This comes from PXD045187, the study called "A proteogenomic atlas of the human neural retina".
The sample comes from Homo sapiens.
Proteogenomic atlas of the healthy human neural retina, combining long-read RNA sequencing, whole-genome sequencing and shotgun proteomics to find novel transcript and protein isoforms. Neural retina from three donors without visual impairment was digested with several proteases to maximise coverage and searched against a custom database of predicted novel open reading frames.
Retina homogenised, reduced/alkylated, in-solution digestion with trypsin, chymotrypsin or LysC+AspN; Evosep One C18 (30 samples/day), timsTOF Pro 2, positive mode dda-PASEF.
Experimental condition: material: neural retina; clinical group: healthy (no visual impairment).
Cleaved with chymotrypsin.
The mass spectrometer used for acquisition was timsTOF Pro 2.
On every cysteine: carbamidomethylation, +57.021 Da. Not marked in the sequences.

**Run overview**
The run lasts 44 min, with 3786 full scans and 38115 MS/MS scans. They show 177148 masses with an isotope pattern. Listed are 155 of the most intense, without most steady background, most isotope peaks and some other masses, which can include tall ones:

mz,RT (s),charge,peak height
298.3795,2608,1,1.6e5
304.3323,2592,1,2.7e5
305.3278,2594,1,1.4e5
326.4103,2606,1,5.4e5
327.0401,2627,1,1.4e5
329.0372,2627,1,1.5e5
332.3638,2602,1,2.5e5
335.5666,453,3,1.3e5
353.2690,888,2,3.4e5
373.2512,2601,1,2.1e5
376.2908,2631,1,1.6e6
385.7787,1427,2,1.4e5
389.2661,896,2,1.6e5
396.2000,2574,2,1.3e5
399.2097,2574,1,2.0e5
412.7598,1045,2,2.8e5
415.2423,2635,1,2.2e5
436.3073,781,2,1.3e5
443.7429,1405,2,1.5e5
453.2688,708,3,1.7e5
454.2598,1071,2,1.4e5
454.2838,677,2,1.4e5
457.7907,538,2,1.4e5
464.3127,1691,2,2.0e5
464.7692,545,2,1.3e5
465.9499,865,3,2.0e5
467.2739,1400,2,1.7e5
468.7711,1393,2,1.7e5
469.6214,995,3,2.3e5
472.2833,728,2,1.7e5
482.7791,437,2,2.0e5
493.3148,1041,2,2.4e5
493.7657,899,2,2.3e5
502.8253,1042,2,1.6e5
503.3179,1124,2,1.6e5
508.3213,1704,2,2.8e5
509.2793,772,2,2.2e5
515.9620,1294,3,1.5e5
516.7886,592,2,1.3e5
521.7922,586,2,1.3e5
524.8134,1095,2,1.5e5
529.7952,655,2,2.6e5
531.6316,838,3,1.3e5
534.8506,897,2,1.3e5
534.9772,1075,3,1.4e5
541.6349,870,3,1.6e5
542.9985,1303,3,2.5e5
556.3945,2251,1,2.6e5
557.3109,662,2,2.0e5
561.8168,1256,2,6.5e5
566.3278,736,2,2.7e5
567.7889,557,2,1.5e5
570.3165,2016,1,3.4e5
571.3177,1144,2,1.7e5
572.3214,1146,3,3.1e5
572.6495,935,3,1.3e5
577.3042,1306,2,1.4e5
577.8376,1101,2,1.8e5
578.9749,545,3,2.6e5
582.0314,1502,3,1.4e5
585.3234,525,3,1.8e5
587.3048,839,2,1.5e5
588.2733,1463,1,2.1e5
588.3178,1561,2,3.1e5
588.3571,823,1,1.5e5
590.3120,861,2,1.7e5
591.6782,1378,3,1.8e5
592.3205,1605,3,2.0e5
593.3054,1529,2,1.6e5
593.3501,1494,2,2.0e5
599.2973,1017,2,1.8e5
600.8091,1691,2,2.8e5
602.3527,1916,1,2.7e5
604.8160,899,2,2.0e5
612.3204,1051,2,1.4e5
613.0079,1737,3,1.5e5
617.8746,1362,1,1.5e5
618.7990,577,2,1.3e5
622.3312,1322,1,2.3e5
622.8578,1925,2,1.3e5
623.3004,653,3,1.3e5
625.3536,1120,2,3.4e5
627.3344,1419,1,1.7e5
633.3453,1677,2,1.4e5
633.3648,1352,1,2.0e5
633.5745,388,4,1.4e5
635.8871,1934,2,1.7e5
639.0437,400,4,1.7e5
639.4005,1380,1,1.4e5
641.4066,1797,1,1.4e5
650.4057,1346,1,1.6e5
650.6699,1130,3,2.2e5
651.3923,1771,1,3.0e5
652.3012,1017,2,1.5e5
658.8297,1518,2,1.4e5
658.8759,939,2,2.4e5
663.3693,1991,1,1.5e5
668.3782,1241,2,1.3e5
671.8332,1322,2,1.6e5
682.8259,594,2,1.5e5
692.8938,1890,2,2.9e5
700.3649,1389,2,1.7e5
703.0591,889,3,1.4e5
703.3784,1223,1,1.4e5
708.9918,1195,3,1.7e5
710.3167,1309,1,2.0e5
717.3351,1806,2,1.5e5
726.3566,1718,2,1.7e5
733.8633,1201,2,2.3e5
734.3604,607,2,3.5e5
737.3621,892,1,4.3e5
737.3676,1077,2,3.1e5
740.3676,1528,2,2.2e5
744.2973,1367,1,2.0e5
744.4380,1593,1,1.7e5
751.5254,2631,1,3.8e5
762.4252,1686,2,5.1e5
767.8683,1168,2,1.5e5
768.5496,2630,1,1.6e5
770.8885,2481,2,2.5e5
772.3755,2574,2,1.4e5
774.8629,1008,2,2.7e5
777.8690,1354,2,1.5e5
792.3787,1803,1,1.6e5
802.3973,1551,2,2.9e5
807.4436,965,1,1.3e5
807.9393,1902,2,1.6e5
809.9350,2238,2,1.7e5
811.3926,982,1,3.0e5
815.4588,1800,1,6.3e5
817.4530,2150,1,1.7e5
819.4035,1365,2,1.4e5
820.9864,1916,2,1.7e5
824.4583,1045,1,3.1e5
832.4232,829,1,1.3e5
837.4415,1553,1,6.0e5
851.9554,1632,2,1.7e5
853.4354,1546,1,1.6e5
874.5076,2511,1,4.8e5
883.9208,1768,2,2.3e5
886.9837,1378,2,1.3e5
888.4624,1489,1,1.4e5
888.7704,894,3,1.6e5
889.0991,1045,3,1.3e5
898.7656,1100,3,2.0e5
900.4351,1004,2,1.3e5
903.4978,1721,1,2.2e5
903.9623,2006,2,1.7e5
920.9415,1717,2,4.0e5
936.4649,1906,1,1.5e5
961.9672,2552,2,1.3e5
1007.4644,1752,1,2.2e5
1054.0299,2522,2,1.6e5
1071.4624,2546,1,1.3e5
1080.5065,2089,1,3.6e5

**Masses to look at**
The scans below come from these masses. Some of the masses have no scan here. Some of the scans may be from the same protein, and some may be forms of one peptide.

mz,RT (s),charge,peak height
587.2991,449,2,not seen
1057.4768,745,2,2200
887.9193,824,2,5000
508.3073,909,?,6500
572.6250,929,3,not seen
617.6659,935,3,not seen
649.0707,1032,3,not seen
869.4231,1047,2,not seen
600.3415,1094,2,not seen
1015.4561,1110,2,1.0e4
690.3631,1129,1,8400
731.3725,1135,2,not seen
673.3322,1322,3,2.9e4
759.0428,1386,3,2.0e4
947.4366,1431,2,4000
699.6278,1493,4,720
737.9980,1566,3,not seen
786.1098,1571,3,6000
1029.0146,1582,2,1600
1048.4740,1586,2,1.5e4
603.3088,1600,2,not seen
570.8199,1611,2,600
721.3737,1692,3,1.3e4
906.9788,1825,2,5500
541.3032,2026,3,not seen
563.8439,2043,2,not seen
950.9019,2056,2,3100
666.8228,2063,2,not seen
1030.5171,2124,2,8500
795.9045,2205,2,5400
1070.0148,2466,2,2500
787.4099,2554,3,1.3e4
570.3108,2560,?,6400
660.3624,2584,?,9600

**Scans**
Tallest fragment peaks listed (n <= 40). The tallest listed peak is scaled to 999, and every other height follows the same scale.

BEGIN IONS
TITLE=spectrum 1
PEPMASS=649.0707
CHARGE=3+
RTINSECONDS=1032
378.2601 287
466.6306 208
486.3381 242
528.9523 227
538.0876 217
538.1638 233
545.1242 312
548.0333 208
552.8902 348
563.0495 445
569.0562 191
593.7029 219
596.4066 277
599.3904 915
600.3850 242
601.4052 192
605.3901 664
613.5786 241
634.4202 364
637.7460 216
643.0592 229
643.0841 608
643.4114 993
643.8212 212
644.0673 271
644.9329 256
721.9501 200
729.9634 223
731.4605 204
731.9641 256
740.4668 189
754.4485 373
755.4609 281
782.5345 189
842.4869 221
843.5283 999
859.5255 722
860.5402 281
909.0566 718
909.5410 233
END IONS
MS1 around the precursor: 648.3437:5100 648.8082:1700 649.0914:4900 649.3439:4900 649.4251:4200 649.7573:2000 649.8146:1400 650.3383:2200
Fragment annotation: 754.4485 = y7; 859.5255 = y16²⁺; 909.0566 = y17²⁺ +V; 782.5345 = b7; 843.5283 = b16²⁺; 721.9501 = b14-H2O²⁺; 755.4609 = y7 iso1
Call: KVAIIRTPPKSPATPKQL 85%
From: Microtubule-associated protein 2 (MAP2, P11137)

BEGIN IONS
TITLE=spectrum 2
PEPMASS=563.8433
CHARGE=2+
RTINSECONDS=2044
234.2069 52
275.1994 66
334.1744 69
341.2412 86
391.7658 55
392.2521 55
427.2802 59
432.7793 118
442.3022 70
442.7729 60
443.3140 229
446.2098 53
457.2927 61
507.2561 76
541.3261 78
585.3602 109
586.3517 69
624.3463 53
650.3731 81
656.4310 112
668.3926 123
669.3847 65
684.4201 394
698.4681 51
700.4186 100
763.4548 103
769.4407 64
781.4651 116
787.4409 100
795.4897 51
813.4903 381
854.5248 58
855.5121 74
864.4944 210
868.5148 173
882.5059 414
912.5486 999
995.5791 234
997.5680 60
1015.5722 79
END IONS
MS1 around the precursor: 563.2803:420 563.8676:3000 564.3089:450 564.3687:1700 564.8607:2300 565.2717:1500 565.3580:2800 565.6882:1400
Fragment annotation: 698.4681 = y6; 813.4903 = y7 +D; 912.5486 = y8 +V; 585.3602 = b5; 684.4201 = b6 +V; 781.4651 = b7 +P; 882.5059 = b8 +T; 995.5791 = b9 +L; 795.4897 = y7-H2O; 763.4548 = b7-H2O; 864.4944 = b8-H2O; 854.5248 = a8
Call: TLVDRVPTLL 99%
From: Retinol-binding protein 3 (RBP3, P10745)

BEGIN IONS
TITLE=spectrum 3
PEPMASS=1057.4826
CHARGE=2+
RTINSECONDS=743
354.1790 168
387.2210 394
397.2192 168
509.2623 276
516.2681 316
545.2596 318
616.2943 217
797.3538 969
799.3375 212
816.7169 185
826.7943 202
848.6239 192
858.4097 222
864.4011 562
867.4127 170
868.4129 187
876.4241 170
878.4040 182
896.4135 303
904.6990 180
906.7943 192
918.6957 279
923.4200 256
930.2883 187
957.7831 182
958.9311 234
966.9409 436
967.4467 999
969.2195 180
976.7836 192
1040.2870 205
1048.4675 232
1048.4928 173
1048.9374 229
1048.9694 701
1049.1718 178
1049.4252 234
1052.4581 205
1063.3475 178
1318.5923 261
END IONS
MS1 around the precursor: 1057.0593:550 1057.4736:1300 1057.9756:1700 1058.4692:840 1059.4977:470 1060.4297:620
Fragment annotation: 797.3538 = y7; 896.4135 = y8 +V; 864.4011 = y16²⁺; 867.4127 = b17²⁺; 966.9409 = b19²⁺ +QA; 878.4040 = y8-H2O; 858.4097 = b17-H2O²⁺; 1048.4675 = prec-H2O²⁺; 1048.9694 = prec-NH3²⁺; 967.4467 = b19²⁺ iso1
Call: SEVASGDNKQTTVSNSQQAY 90%
From: 14-3-3 protein beta/alpha (YWHAB, P31946)

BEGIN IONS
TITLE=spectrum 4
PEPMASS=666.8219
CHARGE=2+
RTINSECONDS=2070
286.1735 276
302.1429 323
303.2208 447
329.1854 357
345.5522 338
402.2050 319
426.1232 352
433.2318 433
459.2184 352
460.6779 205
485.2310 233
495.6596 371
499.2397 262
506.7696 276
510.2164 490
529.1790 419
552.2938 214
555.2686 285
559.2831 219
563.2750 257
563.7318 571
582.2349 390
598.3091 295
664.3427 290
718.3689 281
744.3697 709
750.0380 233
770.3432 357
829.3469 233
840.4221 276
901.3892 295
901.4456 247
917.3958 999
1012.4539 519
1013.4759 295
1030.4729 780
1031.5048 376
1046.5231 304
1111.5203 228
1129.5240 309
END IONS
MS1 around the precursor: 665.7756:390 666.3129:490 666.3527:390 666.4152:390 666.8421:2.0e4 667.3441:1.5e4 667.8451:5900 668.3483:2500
Fragment annotation: 1046.5231 = y11; 770.3432 = b8; 917.3958 = b9 +F; 1030.4729 = b10 +L; 1129.5240 = b11 +V; 1012.4539 = b10-H2O; 1013.4759 = b10-NH3; 1111.5203 = b11-H2O
Call: ASQPDVDGFLVGGA 90%
From: Triosephosphate isomerase (TPI1, P60174)

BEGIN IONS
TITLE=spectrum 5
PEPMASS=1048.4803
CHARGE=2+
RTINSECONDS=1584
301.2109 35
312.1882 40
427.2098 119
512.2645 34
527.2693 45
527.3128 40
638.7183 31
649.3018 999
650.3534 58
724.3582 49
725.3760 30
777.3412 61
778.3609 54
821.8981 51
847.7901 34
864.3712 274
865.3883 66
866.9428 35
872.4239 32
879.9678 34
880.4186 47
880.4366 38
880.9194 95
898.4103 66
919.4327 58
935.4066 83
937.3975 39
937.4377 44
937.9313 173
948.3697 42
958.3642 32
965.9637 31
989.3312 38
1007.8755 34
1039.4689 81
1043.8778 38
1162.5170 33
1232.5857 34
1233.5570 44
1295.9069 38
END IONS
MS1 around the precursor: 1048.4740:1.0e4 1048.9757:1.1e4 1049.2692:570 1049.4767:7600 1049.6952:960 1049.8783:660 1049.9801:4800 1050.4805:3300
Fragment annotation: 649.3018 = y6; 777.3412 = y7 +Q; 864.3712 = y8 +S; 935.4066 = y9 +A; 898.4103 = y17²⁺; 919.4327 = b10; 1232.5857 = b13 +ELA; 724.3582 = b15²⁺ +SQ; 937.4377 = b19²⁺; 965.9637 = b20²⁺ +G; 1039.4689 = prec-H2O²⁺; 865.3883 = y8 iso1
Call: GGSVTGATCKELASQPDVDGF 90%
From: Triosephosphate isomerase (TPI1, P60174)

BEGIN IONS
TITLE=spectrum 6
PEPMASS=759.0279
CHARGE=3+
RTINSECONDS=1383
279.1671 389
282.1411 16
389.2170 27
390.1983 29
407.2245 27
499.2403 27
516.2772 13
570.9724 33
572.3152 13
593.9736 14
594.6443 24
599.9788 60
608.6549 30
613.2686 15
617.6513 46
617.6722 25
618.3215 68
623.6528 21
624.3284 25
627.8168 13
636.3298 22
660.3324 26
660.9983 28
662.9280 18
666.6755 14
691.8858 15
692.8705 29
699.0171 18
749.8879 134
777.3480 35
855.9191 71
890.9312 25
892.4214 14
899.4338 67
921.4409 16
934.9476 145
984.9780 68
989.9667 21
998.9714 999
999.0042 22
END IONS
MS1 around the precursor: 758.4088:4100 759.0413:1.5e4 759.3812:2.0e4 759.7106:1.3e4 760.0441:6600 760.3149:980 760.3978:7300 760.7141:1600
Fragment annotation: 777.3480 = y7; 636.3298 = b11²⁺; 692.8705 = b12²⁺ +I; 749.8879 = b13²⁺ +N; 855.9191 = b15²⁺ +PD; 899.4338 = b16²⁺ +S; 934.9476 = b17²⁺ +A; 998.9714 = b18²⁺ +Q; 627.8168 = b11-NH3²⁺; 890.9312 = b16-NH3²⁺; 989.9667 = b18-H2O²⁺
Call: AAIRDCDRAIEINPDSAQPY 90%
From: Hsc70-interacting protein (ST13, P50502) (or a close relative)

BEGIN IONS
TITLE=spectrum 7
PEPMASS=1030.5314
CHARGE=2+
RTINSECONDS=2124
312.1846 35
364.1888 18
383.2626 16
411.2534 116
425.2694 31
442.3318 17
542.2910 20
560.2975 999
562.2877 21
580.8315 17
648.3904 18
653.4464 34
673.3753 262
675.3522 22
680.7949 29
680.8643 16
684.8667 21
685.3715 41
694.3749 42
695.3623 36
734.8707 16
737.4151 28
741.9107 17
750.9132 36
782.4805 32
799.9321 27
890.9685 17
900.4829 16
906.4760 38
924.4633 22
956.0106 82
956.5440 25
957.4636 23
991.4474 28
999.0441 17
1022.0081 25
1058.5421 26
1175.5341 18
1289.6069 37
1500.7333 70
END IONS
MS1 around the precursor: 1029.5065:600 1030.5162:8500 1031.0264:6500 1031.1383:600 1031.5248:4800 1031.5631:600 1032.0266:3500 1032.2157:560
Fragment annotation: 673.3753 = y6; 924.4633 = y17²⁺; 653.4464 = b7; 782.4805 = b8 +E; 1058.5421 = b10 +EM[Oxidation]; 694.3749 = b13²⁺ +ETV; 750.9132 = b14²⁺ +I; 906.4760 = b17²⁺ +PVD; 956.0106 = b18²⁺ +V; 685.3715 = b13-H2O²⁺; 741.9107 = b14-H2O²⁺; 1022.0081 = prec-NH3²⁺
Call: VILAKGAEEM[Oxidation]ETVIPVDVM 90%
From: Parkinson disease protein 7 (PARK7, Q99497)

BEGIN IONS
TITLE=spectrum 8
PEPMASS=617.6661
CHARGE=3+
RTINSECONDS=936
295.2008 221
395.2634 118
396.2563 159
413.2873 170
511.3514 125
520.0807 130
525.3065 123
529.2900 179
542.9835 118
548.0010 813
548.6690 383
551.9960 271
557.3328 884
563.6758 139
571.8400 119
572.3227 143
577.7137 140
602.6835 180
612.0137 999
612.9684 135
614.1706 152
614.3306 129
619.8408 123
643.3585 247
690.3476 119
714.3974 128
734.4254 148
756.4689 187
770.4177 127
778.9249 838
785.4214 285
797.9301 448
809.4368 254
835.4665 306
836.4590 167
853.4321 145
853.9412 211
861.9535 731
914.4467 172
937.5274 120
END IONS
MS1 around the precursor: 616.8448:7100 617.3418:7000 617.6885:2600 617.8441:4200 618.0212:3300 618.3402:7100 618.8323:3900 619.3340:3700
Fragment annotation: 809.4368 = y7; 937.5274 = y8 +K; 797.9301 = y15²⁺; 861.9535 = y16²⁺ +Q; 643.3585 = b6; 714.3974 = b7 +A; 785.4214 = b8 +A; 914.4467 = b9 +E; 572.3227 = b11²⁺ +KT; 778.9249 = b15²⁺; 835.4665 = b16²⁺ +L; 853.4321 = y16-NH3²⁺; 770.4177 = b15-NH3²⁺; 612.0137 = prec-NH3³⁺; 853.9412 = y16-NH3²⁺ iso1
Call: KQGVTEAAEKTKEGVLY 99%
From: Beta-synuclein (SNCB, Q16143)

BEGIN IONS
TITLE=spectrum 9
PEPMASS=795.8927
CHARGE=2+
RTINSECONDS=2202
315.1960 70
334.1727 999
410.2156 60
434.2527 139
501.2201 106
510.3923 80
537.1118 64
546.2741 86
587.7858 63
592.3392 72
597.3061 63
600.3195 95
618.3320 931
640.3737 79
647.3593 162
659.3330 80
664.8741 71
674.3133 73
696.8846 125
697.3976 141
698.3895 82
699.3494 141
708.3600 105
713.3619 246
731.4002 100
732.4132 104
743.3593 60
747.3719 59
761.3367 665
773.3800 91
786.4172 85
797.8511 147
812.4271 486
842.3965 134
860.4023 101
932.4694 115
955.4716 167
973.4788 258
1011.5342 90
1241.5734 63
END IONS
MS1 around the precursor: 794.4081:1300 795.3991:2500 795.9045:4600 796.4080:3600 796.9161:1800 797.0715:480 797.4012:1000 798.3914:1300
Fragment annotation: 618.3320 = y7; 731.4002 = y8 +L; 932.4694 = y10 +SN; 659.3330 = b6; 860.4023 = b8 +SN; 973.4788 = b9 +L; 600.3195 = y7-H2O; 713.3619 = y8-H2O; 842.3965 = b8-H2O; 955.4716 = b9-H2O; 1241.5734 = b12-NH3
Call: SLTDELSNLPSTGGSL 60%
From: Charged multivesicular body protein 2a (CHMP2A, O43633), if the peptide is right

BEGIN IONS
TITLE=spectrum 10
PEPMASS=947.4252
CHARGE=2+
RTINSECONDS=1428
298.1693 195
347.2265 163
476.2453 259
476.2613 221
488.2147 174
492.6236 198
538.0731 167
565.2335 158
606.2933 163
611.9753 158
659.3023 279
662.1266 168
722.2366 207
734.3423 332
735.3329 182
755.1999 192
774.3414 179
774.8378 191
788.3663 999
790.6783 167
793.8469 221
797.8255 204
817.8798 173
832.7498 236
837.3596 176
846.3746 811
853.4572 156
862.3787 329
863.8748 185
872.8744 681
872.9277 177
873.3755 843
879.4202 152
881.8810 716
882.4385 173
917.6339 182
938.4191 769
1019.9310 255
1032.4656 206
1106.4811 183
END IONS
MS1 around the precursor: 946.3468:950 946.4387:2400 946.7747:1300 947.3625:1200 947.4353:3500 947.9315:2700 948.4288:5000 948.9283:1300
Fragment annotation: 476.2453 = y5; 734.3423 = y7 +EE; 862.3787 = y8 +Q; 1106.4811 = y10 +PF; 488.2147 = b5; 788.3663 = b8 +RGS; 1032.4656 = b10 +PF; 774.3414 = b14²⁺; 846.3746 = b16²⁺ +GS; 881.8810 = b17²⁺ +A; 793.8469 = b15-H2O²⁺; 837.3596 = b16-H2O²⁺; 872.8744 = b17-H2O²⁺; 873.3755 = b17-NH3²⁺; 938.4191 = prec-H2O²⁺; 774.8378 = b14²⁺ iso1
Call: VSEGDRGSPFQEEEGSAL 90%
From: Nestin (NES, P48681)

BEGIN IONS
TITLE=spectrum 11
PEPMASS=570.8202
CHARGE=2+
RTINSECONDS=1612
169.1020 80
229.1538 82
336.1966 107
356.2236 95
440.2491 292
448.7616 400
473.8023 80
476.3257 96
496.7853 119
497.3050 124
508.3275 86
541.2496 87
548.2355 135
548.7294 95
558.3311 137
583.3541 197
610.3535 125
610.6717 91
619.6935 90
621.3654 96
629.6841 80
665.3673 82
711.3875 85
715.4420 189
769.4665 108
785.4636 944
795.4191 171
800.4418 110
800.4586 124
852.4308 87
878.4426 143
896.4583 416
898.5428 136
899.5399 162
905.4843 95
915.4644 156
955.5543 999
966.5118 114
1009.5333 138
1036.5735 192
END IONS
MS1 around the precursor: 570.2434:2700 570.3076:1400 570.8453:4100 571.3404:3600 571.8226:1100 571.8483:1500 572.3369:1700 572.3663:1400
Fragment annotation: 558.3311 = y5; 785.4636 = y7 +AR; 898.5428 = y8 +L; 955.5543 = y9 +G; 583.3541 = b6; 795.4191 = b8 +PD; 896.4583 = b9 +T; 1009.5333 = b10 +L; 878.4426 = b9-H2O; 496.7853 = b10-NH3²⁺
Call: NAGLARPDTLL 99%
From: Dehydrogenase/reductase SDR family member 11 (DHRS11, Q6UWP2)

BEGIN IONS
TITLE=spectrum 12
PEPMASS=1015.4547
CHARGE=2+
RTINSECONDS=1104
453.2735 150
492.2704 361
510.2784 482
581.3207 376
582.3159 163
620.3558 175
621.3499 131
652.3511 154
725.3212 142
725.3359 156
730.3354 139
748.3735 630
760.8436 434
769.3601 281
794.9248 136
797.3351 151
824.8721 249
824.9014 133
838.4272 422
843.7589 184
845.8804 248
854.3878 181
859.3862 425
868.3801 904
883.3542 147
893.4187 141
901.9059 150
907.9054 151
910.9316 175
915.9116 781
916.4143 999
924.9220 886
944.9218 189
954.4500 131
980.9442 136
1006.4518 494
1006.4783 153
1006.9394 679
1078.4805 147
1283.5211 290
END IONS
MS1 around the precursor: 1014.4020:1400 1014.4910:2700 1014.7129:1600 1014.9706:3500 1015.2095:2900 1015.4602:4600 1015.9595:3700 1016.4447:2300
Fragment annotation: 510.2784 = y4; 581.3207 = y5 +A; 652.3511 = y6 +A; 748.3735 = b7; 1078.4805 = b11; 725.3212 = b16²⁺; 760.8436 = b17²⁺ +A; 824.8721 = b18²⁺ +Q; 868.3801 = b19²⁺ +S; 924.9220 = b20²⁺ +L; 730.3354 = b7-H2O; 859.3862 = b19-H2O²⁺; 915.9116 = b20-H2O²⁺; 916.4143 = b20-NH3²⁺; 1006.4518 = prec-H2O²⁺; 1006.9394 = prec-NH3²⁺; 582.3159 = y5 iso1
Call: AAQGKYEGSGEDGGAAAQSLY 90%
From: Fructose-bisphosphate aldolase C (ALDOC, P09972)

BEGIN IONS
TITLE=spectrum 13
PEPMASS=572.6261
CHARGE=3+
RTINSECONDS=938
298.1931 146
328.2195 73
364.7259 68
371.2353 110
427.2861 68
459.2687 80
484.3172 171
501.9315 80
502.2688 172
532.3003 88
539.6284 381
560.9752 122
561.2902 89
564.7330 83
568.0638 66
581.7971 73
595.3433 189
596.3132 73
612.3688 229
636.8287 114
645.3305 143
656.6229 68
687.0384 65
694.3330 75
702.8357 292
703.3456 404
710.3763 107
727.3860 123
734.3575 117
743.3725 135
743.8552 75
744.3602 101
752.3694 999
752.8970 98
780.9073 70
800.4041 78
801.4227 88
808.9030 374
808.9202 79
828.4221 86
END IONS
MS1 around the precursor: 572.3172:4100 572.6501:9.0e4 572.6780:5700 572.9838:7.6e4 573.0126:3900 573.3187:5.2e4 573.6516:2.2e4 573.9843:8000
Fragment annotation: 612.3688 = y5; 727.3860 = y6 +D; 828.4221 = y7 +T; 645.3305 = y11²⁺; 702.8357 = y12²⁺ +D; 752.3694 = y13²⁺ +V; 808.9030 = y14²⁺ +L; 801.4227 = b7; 780.9073 = b14²⁺; 595.3433 = y5-NH3; 710.3763 = y6-NH3; 636.8287 = y11-NH3²⁺; 694.3330 = y12-NH3²⁺; 743.3725 = y13-H2O²⁺; 743.8552 = y13-NH3²⁺; 800.4041 = y14-NH3²⁺; 703.3456 = y12²⁺ iso1; 744.3602 = y13-NH3²⁺ iso1
Call: VLVDKMDSTDQISKH 99%
From: Interphotoreceptor matrix proteoglycan 2 (IMPG2, Q9BZV3)

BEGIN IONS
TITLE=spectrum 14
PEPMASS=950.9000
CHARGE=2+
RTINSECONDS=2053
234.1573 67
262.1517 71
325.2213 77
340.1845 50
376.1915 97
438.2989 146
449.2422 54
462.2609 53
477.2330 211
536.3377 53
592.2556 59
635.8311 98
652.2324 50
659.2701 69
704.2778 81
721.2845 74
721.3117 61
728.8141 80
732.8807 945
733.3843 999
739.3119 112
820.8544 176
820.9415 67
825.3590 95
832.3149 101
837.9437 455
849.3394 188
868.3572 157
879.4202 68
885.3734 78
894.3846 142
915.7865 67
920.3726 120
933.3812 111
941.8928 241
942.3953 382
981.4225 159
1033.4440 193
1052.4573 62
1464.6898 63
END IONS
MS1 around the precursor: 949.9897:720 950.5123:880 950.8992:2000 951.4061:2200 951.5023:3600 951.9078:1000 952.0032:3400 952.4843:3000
Fragment annotation: 739.3119 = y6; 868.3572 = y7 +E; 981.4225 = y8 +L; 1052.4573 = y9 +A; 592.2556 = b5; 721.2845 = b6 +E; 849.3394 = b7 +Q; 920.3726 = b8 +A; 1033.4440 = b9 +L; 885.3734 = y15-NH3²⁺; 704.2778 = b6-NH3; 832.3149 = b7-NH3; 941.8928 = prec-H2O²⁺; 942.3953 = prec-NH3²⁺
Call: NFNTDEQALEDHFSSF 90%
From: RNA-binding protein 3 (RBM3, P98179)

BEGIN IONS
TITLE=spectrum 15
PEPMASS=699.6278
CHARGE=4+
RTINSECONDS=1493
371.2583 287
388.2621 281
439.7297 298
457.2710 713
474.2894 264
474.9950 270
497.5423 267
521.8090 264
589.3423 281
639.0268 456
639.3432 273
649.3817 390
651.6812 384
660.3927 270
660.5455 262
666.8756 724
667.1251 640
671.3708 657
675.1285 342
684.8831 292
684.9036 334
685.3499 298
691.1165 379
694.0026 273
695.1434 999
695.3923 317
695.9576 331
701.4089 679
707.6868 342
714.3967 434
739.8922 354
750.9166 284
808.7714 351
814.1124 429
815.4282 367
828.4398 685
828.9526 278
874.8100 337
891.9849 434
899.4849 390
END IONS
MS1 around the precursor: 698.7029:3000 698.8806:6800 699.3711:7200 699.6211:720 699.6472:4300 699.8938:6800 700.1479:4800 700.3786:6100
Fragment annotation: 714.3967 = y13²⁺; 891.9849 = y17²⁺; 808.7714 = y23³⁺; 899.4849 = y26³⁺ +GSK; 815.4282 = b8; 649.3817 = b13²⁺; 684.8831 = b14²⁺ +A; 814.1124 = b24³⁺; 695.1434 = prec-H2O⁴⁺; 695.3923 = prec-NH3⁴⁺
Call: VGSKTREGVVQGVASVAEKTKEQASHL 90%
From: Beta-synuclein (SNCB, Q16143)

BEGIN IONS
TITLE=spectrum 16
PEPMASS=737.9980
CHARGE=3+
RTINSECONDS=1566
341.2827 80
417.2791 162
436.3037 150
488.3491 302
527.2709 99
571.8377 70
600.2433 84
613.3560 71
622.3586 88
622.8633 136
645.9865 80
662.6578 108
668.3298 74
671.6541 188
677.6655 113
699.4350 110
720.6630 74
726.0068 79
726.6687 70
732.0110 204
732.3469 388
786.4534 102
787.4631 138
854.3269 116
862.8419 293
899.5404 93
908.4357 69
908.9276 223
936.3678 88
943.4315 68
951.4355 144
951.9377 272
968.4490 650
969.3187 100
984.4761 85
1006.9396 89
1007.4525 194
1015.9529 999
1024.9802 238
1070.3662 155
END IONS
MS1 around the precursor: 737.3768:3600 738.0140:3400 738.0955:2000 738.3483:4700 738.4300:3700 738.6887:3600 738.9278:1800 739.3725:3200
Fragment annotation: 854.3269 = y7; 969.3187 = y8 +D; 1070.3662 = y9 +T; 862.8419 = y15²⁺; 936.3678 = y16²⁺ +F; 699.4350 = b6; 786.4534 = b7 +S; 899.5404 = b8 +L; 622.3586 = b11²⁺ +DQT; 951.4355 = b17²⁺; 1015.9529 = b18²⁺ +E; 613.3560 = b11-H2O²⁺; 1006.9396 = b18-H2O²⁺; 1007.4525 = b18-NH3²⁺; 732.0110 = prec-H2O³⁺; 732.3469 = prec-NH3³⁺; 951.9377 = b17²⁺ iso1
Call: VKLFPNSLDQTDM[Oxidation]HGDSEY 99%
From: Calreticulin (CALR, P27797)

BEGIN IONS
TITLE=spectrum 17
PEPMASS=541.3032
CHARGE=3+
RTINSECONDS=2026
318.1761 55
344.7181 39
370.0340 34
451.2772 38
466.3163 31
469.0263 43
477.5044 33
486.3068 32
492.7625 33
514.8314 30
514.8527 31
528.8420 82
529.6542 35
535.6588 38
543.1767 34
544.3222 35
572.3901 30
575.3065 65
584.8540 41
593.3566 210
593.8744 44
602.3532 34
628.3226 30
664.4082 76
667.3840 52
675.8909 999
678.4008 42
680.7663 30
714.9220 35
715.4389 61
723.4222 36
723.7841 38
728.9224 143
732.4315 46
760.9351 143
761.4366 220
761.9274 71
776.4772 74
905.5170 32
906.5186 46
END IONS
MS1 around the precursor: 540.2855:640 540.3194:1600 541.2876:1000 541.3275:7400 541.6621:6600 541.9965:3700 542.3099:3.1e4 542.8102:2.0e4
Fragment annotation: 776.4772 = y6; 905.5170 = y7 +E; 675.8909 = y11²⁺; 732.4315 = y12²⁺ +L; 760.9351 = y13²⁺ +G; 664.4082 = b12²⁺; 728.9224 = b13²⁺ +E; 667.3840 = y11-NH3²⁺; 723.4222 = y12-H2O²⁺; 761.4366 = y13²⁺ iso1; 761.9274 = y13²⁺ iso2
Call: TGLPGYKEIRVLEF 99%
From: Interphotoreceptor matrix proteoglycan 2 (IMPG2, Q9BZV3)

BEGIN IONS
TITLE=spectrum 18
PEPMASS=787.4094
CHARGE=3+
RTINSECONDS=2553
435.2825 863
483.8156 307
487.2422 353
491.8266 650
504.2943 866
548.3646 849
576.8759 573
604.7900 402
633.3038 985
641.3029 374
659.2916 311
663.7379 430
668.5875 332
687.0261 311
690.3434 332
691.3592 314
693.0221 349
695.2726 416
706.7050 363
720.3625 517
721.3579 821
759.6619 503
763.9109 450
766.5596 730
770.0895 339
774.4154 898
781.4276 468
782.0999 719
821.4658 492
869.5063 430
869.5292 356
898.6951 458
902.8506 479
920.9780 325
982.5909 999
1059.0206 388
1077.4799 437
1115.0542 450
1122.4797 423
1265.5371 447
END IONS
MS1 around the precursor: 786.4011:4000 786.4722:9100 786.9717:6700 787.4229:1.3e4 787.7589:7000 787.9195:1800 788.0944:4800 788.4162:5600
Fragment annotation: 633.3038 = y5; 720.3625 = y6 +S; 1077.4799 = y9 +DEL; 604.7900 = y10²⁺ +M; 1265.5371 = y11 +G; 869.5063 = b8; 982.5909 = b9 +I; 576.8759 = b11²⁺ +LG; 1115.0542 = b20²⁺; 487.2422 = y4-NH3; 691.3592 = b13-NH3²⁺; 781.4276 = prec-H2O³⁺
Call: KSLQDIIAILGMDELSEEDKL 90%
From: ATP synthase F(1) complex subunit beta, mitochondrial (ATP5F1B, P06576)

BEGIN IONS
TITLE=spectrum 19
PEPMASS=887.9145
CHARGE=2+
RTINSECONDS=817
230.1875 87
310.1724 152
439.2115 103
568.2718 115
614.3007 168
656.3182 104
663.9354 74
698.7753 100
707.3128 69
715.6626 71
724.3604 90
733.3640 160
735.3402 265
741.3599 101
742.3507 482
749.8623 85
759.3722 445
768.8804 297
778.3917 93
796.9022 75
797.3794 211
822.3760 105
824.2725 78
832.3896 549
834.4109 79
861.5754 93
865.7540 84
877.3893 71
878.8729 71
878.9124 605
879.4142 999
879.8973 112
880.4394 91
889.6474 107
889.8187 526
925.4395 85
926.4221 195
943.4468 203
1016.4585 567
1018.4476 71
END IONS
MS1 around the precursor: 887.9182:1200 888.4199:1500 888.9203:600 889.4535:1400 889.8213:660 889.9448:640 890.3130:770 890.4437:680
Fragment annotation: 735.3402 = y7; 832.3896 = y8 +P; 1016.4585 = y10 +PS; 759.3722 = b7; 943.4468 = b9 +PS; 733.3640 = b14²⁺; 768.8804 = b15²⁺ +A; 797.3794 = b16²⁺ +G; 614.3007 = b6-NH3; 741.3599 = b7-H2O; 742.3507 = b7-NH3; 925.4395 = b9-H2O; 926.4221 = b9-NH3; 724.3604 = b14-H2O²⁺; 878.9124 = prec-H2O²⁺; 879.4142 = prec-NH3²⁺
Call: QTGKESQPSPPAQEAGY 90%
From: Microtubule-associated protein 2 (MAP2, P11137)

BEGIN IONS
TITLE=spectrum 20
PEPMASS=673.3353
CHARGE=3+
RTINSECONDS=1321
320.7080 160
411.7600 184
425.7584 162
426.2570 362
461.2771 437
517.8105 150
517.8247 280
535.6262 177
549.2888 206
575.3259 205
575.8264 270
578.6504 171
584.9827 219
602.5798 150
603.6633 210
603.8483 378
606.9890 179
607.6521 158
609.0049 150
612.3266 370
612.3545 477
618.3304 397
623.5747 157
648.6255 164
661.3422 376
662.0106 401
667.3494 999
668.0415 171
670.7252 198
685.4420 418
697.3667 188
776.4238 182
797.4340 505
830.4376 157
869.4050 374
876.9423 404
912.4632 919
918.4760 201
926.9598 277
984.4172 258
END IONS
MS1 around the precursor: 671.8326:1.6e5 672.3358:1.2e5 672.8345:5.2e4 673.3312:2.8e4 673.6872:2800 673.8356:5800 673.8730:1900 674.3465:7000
Fragment annotation: 697.3667 = y6; 869.4050 = y8 +GD; 984.4172 = y9 +D; 876.9423 = y16²⁺; 912.4632 = y17²⁺ +A; 517.8105 = b10²⁺; 575.3259 = b11²⁺ +D; 661.3422 = b13²⁺ +GD; 926.9598 = b18²⁺; 918.4760 = b18-NH3²⁺; 667.3494 = prec-H2O³⁺; 575.8264 = b11²⁺ iso1
Call: GHASDRIIALDGDTKNSTF 90%
From: Transketolase (TKT, P29401)

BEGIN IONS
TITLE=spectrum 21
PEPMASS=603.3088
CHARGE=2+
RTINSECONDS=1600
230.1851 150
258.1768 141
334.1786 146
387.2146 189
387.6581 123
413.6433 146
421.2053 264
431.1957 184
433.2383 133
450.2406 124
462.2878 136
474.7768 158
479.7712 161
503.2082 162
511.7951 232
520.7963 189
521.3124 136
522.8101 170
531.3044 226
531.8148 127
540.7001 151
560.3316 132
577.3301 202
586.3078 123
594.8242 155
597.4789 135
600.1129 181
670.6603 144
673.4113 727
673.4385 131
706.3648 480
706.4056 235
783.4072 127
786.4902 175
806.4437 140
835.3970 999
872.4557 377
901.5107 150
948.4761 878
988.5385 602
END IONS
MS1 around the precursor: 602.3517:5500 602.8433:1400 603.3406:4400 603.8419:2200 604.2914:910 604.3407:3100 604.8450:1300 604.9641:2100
Fragment annotation: 334.1786 = y3 +PAF; 421.2053 = y4 +S; 577.3301 = y5 +R; 706.3648 = y6 +E; 835.3970 = y7 +E; 948.4761 = y8 +L; 531.3044 = y9²⁺ +I; 872.4557 = b8; 520.7963 = b10²⁺ +PA; 594.8242 = prec-NH3²⁺; 531.8148 = y9²⁺ iso1
Call: SGILEERSPAF 99%
From: Cdc42 effector protein 4 (CDC42EP4, Q9H3Q1)

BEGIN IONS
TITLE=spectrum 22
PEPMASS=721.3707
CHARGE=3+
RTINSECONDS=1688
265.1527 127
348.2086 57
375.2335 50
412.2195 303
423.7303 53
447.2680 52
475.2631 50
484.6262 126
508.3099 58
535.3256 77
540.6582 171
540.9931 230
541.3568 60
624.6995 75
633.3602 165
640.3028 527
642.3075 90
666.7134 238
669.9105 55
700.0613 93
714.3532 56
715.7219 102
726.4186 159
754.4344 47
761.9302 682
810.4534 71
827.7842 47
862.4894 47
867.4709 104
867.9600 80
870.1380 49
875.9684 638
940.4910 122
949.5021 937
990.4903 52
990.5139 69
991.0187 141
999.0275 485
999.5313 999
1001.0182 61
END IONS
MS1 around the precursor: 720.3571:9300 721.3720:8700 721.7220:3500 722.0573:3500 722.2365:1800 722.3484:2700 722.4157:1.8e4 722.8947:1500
Fragment annotation: 640.3028 = y5; 633.3602 = b13²⁺; 726.4186 = b15²⁺ +AD; 761.9302 = b16²⁺ +A; 810.4534 = b17²⁺ +P; 875.9684 = b18²⁺ +M; 949.5021 = b19²⁺ +F; 999.0275 = b20²⁺ +V; 867.4709 = b18-NH3²⁺; 940.4910 = b19-H2O²⁺; 990.5139 = b20-NH3²⁺; 715.7219 = prec-NH3³⁺; 867.9600 = b18-NH3²⁺ iso1; 991.0187 = b20-NH3²⁺ iso1; 999.5313 = b20²⁺ iso1
Call: QGGAKRVIISAPSADAPMFVM[Oxidation] 90%
From: Glyceraldehyde-3-phosphate dehydrogenase (GAPDH, P04406)

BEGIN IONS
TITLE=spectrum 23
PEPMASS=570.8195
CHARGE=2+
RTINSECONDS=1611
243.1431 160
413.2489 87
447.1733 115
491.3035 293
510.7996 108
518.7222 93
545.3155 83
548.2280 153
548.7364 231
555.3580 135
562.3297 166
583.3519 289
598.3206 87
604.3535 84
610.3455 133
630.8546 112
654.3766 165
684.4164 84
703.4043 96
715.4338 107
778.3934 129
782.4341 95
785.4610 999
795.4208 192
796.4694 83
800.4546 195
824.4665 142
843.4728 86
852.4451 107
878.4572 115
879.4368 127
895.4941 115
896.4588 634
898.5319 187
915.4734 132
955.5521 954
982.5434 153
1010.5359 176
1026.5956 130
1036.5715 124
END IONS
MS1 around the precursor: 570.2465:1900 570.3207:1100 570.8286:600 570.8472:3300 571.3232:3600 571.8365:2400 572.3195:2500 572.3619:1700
The same precursor as scan 11 and at about the same time. Recurring here: scan 11's b6, b8, b9, y7, y8 and y9.
Fragment annotation: 785.4610 = y7; 898.5319 = y8 +L; 955.5521 = y9 +G; 1026.5956 = y10 +A; 583.3519 = b6; 795.4208 = b8 +PD; 896.4588 = b9 +T; 778.3934 = b8-NH3; 878.4572 = b9-H2O; 879.4368 = b9-NH3; 562.3297 = prec-NH3²⁺
Call: NAGLARPDTLL 99%
From: Dehydrogenase/reductase SDR family member 11 (DHRS11, Q6UWP2)

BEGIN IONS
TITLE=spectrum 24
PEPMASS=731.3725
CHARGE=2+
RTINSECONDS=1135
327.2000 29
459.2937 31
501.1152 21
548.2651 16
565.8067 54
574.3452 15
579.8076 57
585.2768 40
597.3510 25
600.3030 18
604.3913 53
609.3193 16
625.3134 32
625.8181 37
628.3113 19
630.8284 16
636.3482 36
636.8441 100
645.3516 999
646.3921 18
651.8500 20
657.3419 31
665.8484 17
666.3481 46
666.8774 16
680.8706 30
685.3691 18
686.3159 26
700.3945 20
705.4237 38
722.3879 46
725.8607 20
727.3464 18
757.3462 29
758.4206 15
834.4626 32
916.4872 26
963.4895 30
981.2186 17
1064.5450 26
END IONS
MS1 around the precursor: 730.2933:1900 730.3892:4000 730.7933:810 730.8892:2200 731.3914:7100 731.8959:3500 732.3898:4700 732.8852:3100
Fragment annotation: 604.3913 = y6; 705.4237 = y7 +T; 834.4626 = y8 +E; 963.4895 = y9 +E; 1064.5450 = y10 +T; 645.3516 = y12²⁺ +PQ; 680.8706 = y13²⁺ +A; 628.3113 = b6; 757.3462 = b7 +E; 665.8484 = b13²⁺; 636.3482 = y12-H2O²⁺; 636.8441 = y12-NH3²⁺; 600.3030 = b12-H2O²⁺; 657.3419 = b13-NH3²⁺; 722.3879 = prec-H2O²⁺; 686.3159 = internal PQTEET
Call: TAPQTEETGKSSLL 99%
From: Microtubule-associated protein 1A (MAP1A, P78559)

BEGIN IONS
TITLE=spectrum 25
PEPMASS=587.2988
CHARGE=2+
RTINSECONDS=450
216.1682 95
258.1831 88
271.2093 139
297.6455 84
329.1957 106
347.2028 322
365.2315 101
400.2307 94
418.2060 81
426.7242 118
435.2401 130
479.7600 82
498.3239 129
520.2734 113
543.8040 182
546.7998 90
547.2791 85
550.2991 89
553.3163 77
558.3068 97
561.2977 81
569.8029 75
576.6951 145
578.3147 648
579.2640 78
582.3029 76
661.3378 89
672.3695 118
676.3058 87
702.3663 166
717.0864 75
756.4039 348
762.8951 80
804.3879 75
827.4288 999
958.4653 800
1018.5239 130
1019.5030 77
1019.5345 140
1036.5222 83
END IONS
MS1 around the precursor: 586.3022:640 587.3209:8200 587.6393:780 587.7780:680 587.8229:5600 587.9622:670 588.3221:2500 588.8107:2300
Fragment annotation: 756.4039 = y6; 827.4288 = y7 +A; 958.4653 = y8 +M; 543.8040 = y9²⁺ +K; 418.2060 = b4; 676.3058 = b6 +EE; 804.3879 = b7 +K; 1018.5239 = b9 +LT; 578.3147 = prec-H2O²⁺; 1019.5345 = b9 iso1
Call: SKMAEEKLTH 99%
From: Stathmin (STMN1, P16949)

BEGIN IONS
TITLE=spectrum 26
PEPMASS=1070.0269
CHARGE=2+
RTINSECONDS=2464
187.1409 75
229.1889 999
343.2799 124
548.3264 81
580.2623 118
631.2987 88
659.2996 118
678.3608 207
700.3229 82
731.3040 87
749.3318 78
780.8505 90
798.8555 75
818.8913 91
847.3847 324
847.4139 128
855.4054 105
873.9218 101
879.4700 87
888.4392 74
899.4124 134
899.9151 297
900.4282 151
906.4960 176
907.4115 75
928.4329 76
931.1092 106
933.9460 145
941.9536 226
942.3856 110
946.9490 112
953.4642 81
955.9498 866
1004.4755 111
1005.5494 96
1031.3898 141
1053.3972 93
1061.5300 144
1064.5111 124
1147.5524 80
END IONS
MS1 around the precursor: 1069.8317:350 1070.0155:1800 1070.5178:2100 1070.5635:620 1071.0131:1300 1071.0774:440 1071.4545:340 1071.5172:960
Fragment annotation: 906.4960 = y8; 1005.5494 = y9 +V; 847.3847 = b8; 899.4124 = b17²⁺; 955.9498 = b18²⁺ +I; 1004.4755 = b19²⁺ +P; 946.9490 = b18-H2O²⁺; 1061.5300 = prec-NH3²⁺
Call: AEAFDDVVGETVGKTDYIPL 85%
From: Microtubule-associated protein 4 (MAP4, P27816)

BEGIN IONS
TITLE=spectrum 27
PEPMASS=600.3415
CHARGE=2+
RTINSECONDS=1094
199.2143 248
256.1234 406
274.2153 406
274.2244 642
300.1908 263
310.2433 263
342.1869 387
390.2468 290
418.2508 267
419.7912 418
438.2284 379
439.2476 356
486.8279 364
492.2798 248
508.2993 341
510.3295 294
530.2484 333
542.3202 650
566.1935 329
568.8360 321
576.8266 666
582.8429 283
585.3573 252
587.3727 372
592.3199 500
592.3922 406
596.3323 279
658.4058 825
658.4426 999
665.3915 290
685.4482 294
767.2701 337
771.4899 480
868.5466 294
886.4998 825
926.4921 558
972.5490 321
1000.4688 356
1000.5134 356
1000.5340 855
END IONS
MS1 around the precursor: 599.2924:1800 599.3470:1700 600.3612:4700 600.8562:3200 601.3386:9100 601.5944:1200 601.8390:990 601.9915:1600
Fragment annotation: 587.3727 = y5; 658.4058 = y6 +A; 771.4899 = y7 +L; 886.4998 = y8 +D; 1000.5340 = y9 +N; 542.3202 = b5; 926.4921 = b9; 492.2798 = y9-NH3²⁺; 596.3323 = b6-NH3
Call: AKNDLAVVDVR 99%
From: Nucleolin (NCL, P19338)

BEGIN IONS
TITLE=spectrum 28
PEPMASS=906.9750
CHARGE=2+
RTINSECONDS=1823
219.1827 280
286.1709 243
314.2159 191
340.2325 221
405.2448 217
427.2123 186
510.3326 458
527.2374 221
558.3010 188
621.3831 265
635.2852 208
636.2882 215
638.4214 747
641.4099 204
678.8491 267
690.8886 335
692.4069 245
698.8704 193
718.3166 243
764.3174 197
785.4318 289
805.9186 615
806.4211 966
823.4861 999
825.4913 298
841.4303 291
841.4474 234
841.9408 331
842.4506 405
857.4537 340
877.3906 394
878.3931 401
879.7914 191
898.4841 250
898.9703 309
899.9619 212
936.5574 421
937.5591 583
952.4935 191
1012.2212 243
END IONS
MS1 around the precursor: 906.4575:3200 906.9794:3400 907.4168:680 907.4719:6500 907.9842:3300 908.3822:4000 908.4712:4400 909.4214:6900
Fragment annotation: 638.4214 = y6; 823.4861 = y8 +GQ; 936.5574 = y9 +I; 690.8886 = y13²⁺; 857.4537 = y16²⁺ +FGE; 635.2852 = b6; 764.3174 = b7 +E; 877.3906 = b8 +L; 805.9186 = b15²⁺; 841.4303 = b16²⁺ +A; 621.3831 = y6-NH3; 806.4211 = y8-NH3; 898.4841 = prec-NH3²⁺; 841.9408 = b16²⁺ iso1; 842.4506 = b16²⁺ iso2; 878.3931 = b8 iso1
Call: VFGESDELIGQKVAHAL 99%
From: Triosephosphate isomerase (TPI1, P60174)

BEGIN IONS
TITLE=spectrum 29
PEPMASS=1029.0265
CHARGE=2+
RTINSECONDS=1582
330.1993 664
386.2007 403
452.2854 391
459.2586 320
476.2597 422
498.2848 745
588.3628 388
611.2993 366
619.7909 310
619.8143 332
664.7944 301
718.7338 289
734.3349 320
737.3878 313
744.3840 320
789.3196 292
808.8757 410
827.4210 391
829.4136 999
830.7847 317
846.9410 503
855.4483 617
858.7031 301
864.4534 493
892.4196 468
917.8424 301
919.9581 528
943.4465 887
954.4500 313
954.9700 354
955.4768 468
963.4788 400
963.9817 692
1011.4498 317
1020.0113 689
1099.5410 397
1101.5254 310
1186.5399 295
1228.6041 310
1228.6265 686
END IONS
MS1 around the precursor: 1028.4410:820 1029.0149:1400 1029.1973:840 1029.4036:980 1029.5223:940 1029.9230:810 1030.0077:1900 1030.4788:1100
Fragment annotation: 829.4136 = y7; 943.4465 = y8 +N; 1099.5410 = y9 +R; 864.4534 = y15²⁺; 744.3840 = b7; 1228.6265 = b11; 855.4483 = b15²⁺; 919.9581 = b16²⁺ +E; 963.4788 = b17²⁺ +S; 827.4210 = b8-H2O; 846.9410 = b15-NH3²⁺; 954.4500 = b17-H2O²⁺; 954.9700 = b17-NH3²⁺; 1020.0113 = prec-H2O²⁺; 955.4768 = b17-NH3²⁺ iso1; 963.9817 = b17²⁺ iso1
Call: TVEVSVETIRNPQQQESL 90%
From: BAG family molecular chaperone regulator 2 (BAG2, O95816)

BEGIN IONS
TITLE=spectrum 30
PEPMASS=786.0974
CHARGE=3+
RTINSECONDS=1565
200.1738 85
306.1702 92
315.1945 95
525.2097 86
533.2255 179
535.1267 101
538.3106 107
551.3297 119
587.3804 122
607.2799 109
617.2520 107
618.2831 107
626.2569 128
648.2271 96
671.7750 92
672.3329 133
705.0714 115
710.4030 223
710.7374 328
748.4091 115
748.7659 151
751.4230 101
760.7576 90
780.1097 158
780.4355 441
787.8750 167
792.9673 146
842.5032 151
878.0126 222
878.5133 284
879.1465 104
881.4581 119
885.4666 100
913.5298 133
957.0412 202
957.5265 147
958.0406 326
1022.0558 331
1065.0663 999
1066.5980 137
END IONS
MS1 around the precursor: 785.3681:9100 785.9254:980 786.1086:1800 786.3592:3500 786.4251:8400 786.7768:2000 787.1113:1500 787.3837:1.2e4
Fragment annotation: 587.3804 = y5; 792.9673 = y13²⁺; 842.5032 = y14²⁺ +V; 878.0126 = y15²⁺ +A; 913.5298 = y16²⁺ +A; 957.0412 = y17²⁺ +S; 1065.0663 = y19²⁺ +SE; 885.4666 = b16²⁺; 748.4091 = b14-NH3²⁺; 780.1097 = prec-H2O³⁺; 780.4355 = prec-NH3³⁺; 878.5133 = y15²⁺ iso1
Call: NLSESAAVKEILKEQENRKGL 90%
From: Parkinson disease protein 7 (PARK7, Q99497)

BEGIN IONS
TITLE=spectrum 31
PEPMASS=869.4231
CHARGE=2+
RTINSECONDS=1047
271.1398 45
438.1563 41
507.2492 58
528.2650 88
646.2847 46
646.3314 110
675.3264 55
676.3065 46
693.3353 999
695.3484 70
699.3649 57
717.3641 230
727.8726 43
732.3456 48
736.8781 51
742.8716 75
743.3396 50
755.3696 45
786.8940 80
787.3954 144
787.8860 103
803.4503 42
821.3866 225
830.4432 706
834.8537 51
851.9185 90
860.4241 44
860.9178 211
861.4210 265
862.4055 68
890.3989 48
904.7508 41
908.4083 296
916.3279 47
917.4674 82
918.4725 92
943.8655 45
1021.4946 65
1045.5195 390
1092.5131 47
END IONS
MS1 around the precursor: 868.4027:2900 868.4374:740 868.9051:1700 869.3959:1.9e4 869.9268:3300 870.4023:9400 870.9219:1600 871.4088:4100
Fragment annotation: 693.3353 = y7; 821.3866 = y8 +Q; 908.4083 = y9 +S; 1021.4946 = y10 +I; 1092.5131 = y11 +A; 646.3314 = b6; 717.3641 = b7 +A; 830.4432 = b8 +I; 917.4674 = b9 +S; 1045.5195 = b10 +Q; 786.8940 = b16²⁺; 675.3264 = y7-H2O; 676.3065 = y7-NH3; 890.3989 = y9-H2O; 528.2650 = b5-NH3; 699.3649 = b7-H2O; 727.8726 = b15-NH3²⁺; 860.4241 = prec-H2O²⁺; 860.9178 = prec-NH3²⁺; 787.3954 = b16²⁺ iso1; 787.8860 = b16²⁺ iso2; 861.4210 = prec-NH3²⁺ iso1; 918.4725 = b9 iso1
Call: SNSKQTAISQPASGNTF 90%
From: Ubiquitin-associated protein 2-like (UBAP2L, Q14157)

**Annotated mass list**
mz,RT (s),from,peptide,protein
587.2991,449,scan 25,SKMAEEKLTH,STMN1
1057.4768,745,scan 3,SEVASGDNKQTTVSNSQQAY,YWHAB
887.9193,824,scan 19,QTGKESQPSPPAQEAGY,MAP2
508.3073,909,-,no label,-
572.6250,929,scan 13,VLVDKMDSTDQISKH,IMPG2
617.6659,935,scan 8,KQGVTEAAEKTKEGVLY,SNCB
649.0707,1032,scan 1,KVAIIRTPPKSPATPKQL,MAP2
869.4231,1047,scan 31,SNSKQTAISQPASGNTF,UBAP2L
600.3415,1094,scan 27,AKNDLAVVDVR,NCL
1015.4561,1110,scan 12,AAQGKYEGSGEDGGAAAQSLY,ALDOC
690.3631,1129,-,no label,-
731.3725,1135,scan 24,TAPQTEETGKSSLL,MAP1A
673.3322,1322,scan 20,GHASDRIIALDGDTKNSTF,TKT
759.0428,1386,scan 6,AAIRDCDRAIEINPDSAQPY,ST13 (or a close relative)
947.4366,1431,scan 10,VSEGDRGSPFQEEEGSAL,NES
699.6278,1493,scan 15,VGSKTREGVVQGVASVAEKTKEQASHL,SNCB
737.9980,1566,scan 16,VKLFPNSLDQTDM[Oxidation]HGDSEY,CALR
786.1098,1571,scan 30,NLSESAAVKEILKEQENRKGL,PARK7
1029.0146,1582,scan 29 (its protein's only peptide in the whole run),TVEVSVETIRNPQQQESL,BAG2 (rests on one peptide)
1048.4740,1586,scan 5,GGSVTGATCKELASQPDVDGF,TPI1
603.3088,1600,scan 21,SGILEERSPAF,CDC42EP4
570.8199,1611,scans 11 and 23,NAGLARPDTLL,DHRS11
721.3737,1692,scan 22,QGGAKRVIISAPSADAPMFVM[Oxidation],GAPDH
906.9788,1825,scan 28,VFGESDELIGQKVAHAL,TPI1
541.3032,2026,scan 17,TGLPGYKEIRVLEF,IMPG2
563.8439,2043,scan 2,TLVDRVPTLL,RBP3
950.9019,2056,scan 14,NFNTDEQALEDHFSSF,RBM3
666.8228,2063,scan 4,ASQPDVDGFLVGGA,TPI1
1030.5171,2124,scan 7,VILAKGAEEM[Oxidation]ETVIPVDVM,PARK7
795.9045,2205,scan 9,SLTDELSNLPSTGGSL (uncertain),"CHMP2A, if the peptide is right"
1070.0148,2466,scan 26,AEAFDDVVGETVGKTDYIPL,MAP4
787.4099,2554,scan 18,KSLQDIIAILGMDELSEEDKL,ATP5F1B
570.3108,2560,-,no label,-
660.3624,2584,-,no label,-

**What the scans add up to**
- Scans 1 and 19: 2 peptides of Microtubule-associated protein 2 (MAP2, P11137). These scans cover residues 621-637 and 1643-1660 of its 1827 residues.
- Scans 4, 5 and 28: 3 peptides of Triosephosphate isomerase (TPI1, P60174). These scans cover residues 102-118 and 210-235 of its 249 residues.
- Scans 7 and 30: 2 peptides of Parkinson disease protein 7 (PARK7, Q99497). These scans cover residues 8-26 and 81-101 of its 189 residues.
- Scans 8 and 15: 2 peptides of Beta-synuclein (SNCB, Q16143). These scans cover residues 23-66 of its 134 residues.
- Scans 13 and 17: 2 peptides of Interphotoreceptor matrix proteoglycan 2 (IMPG2, Q9BZV3). These scans cover residues 282-295 and 650-664 of its 1241 residues.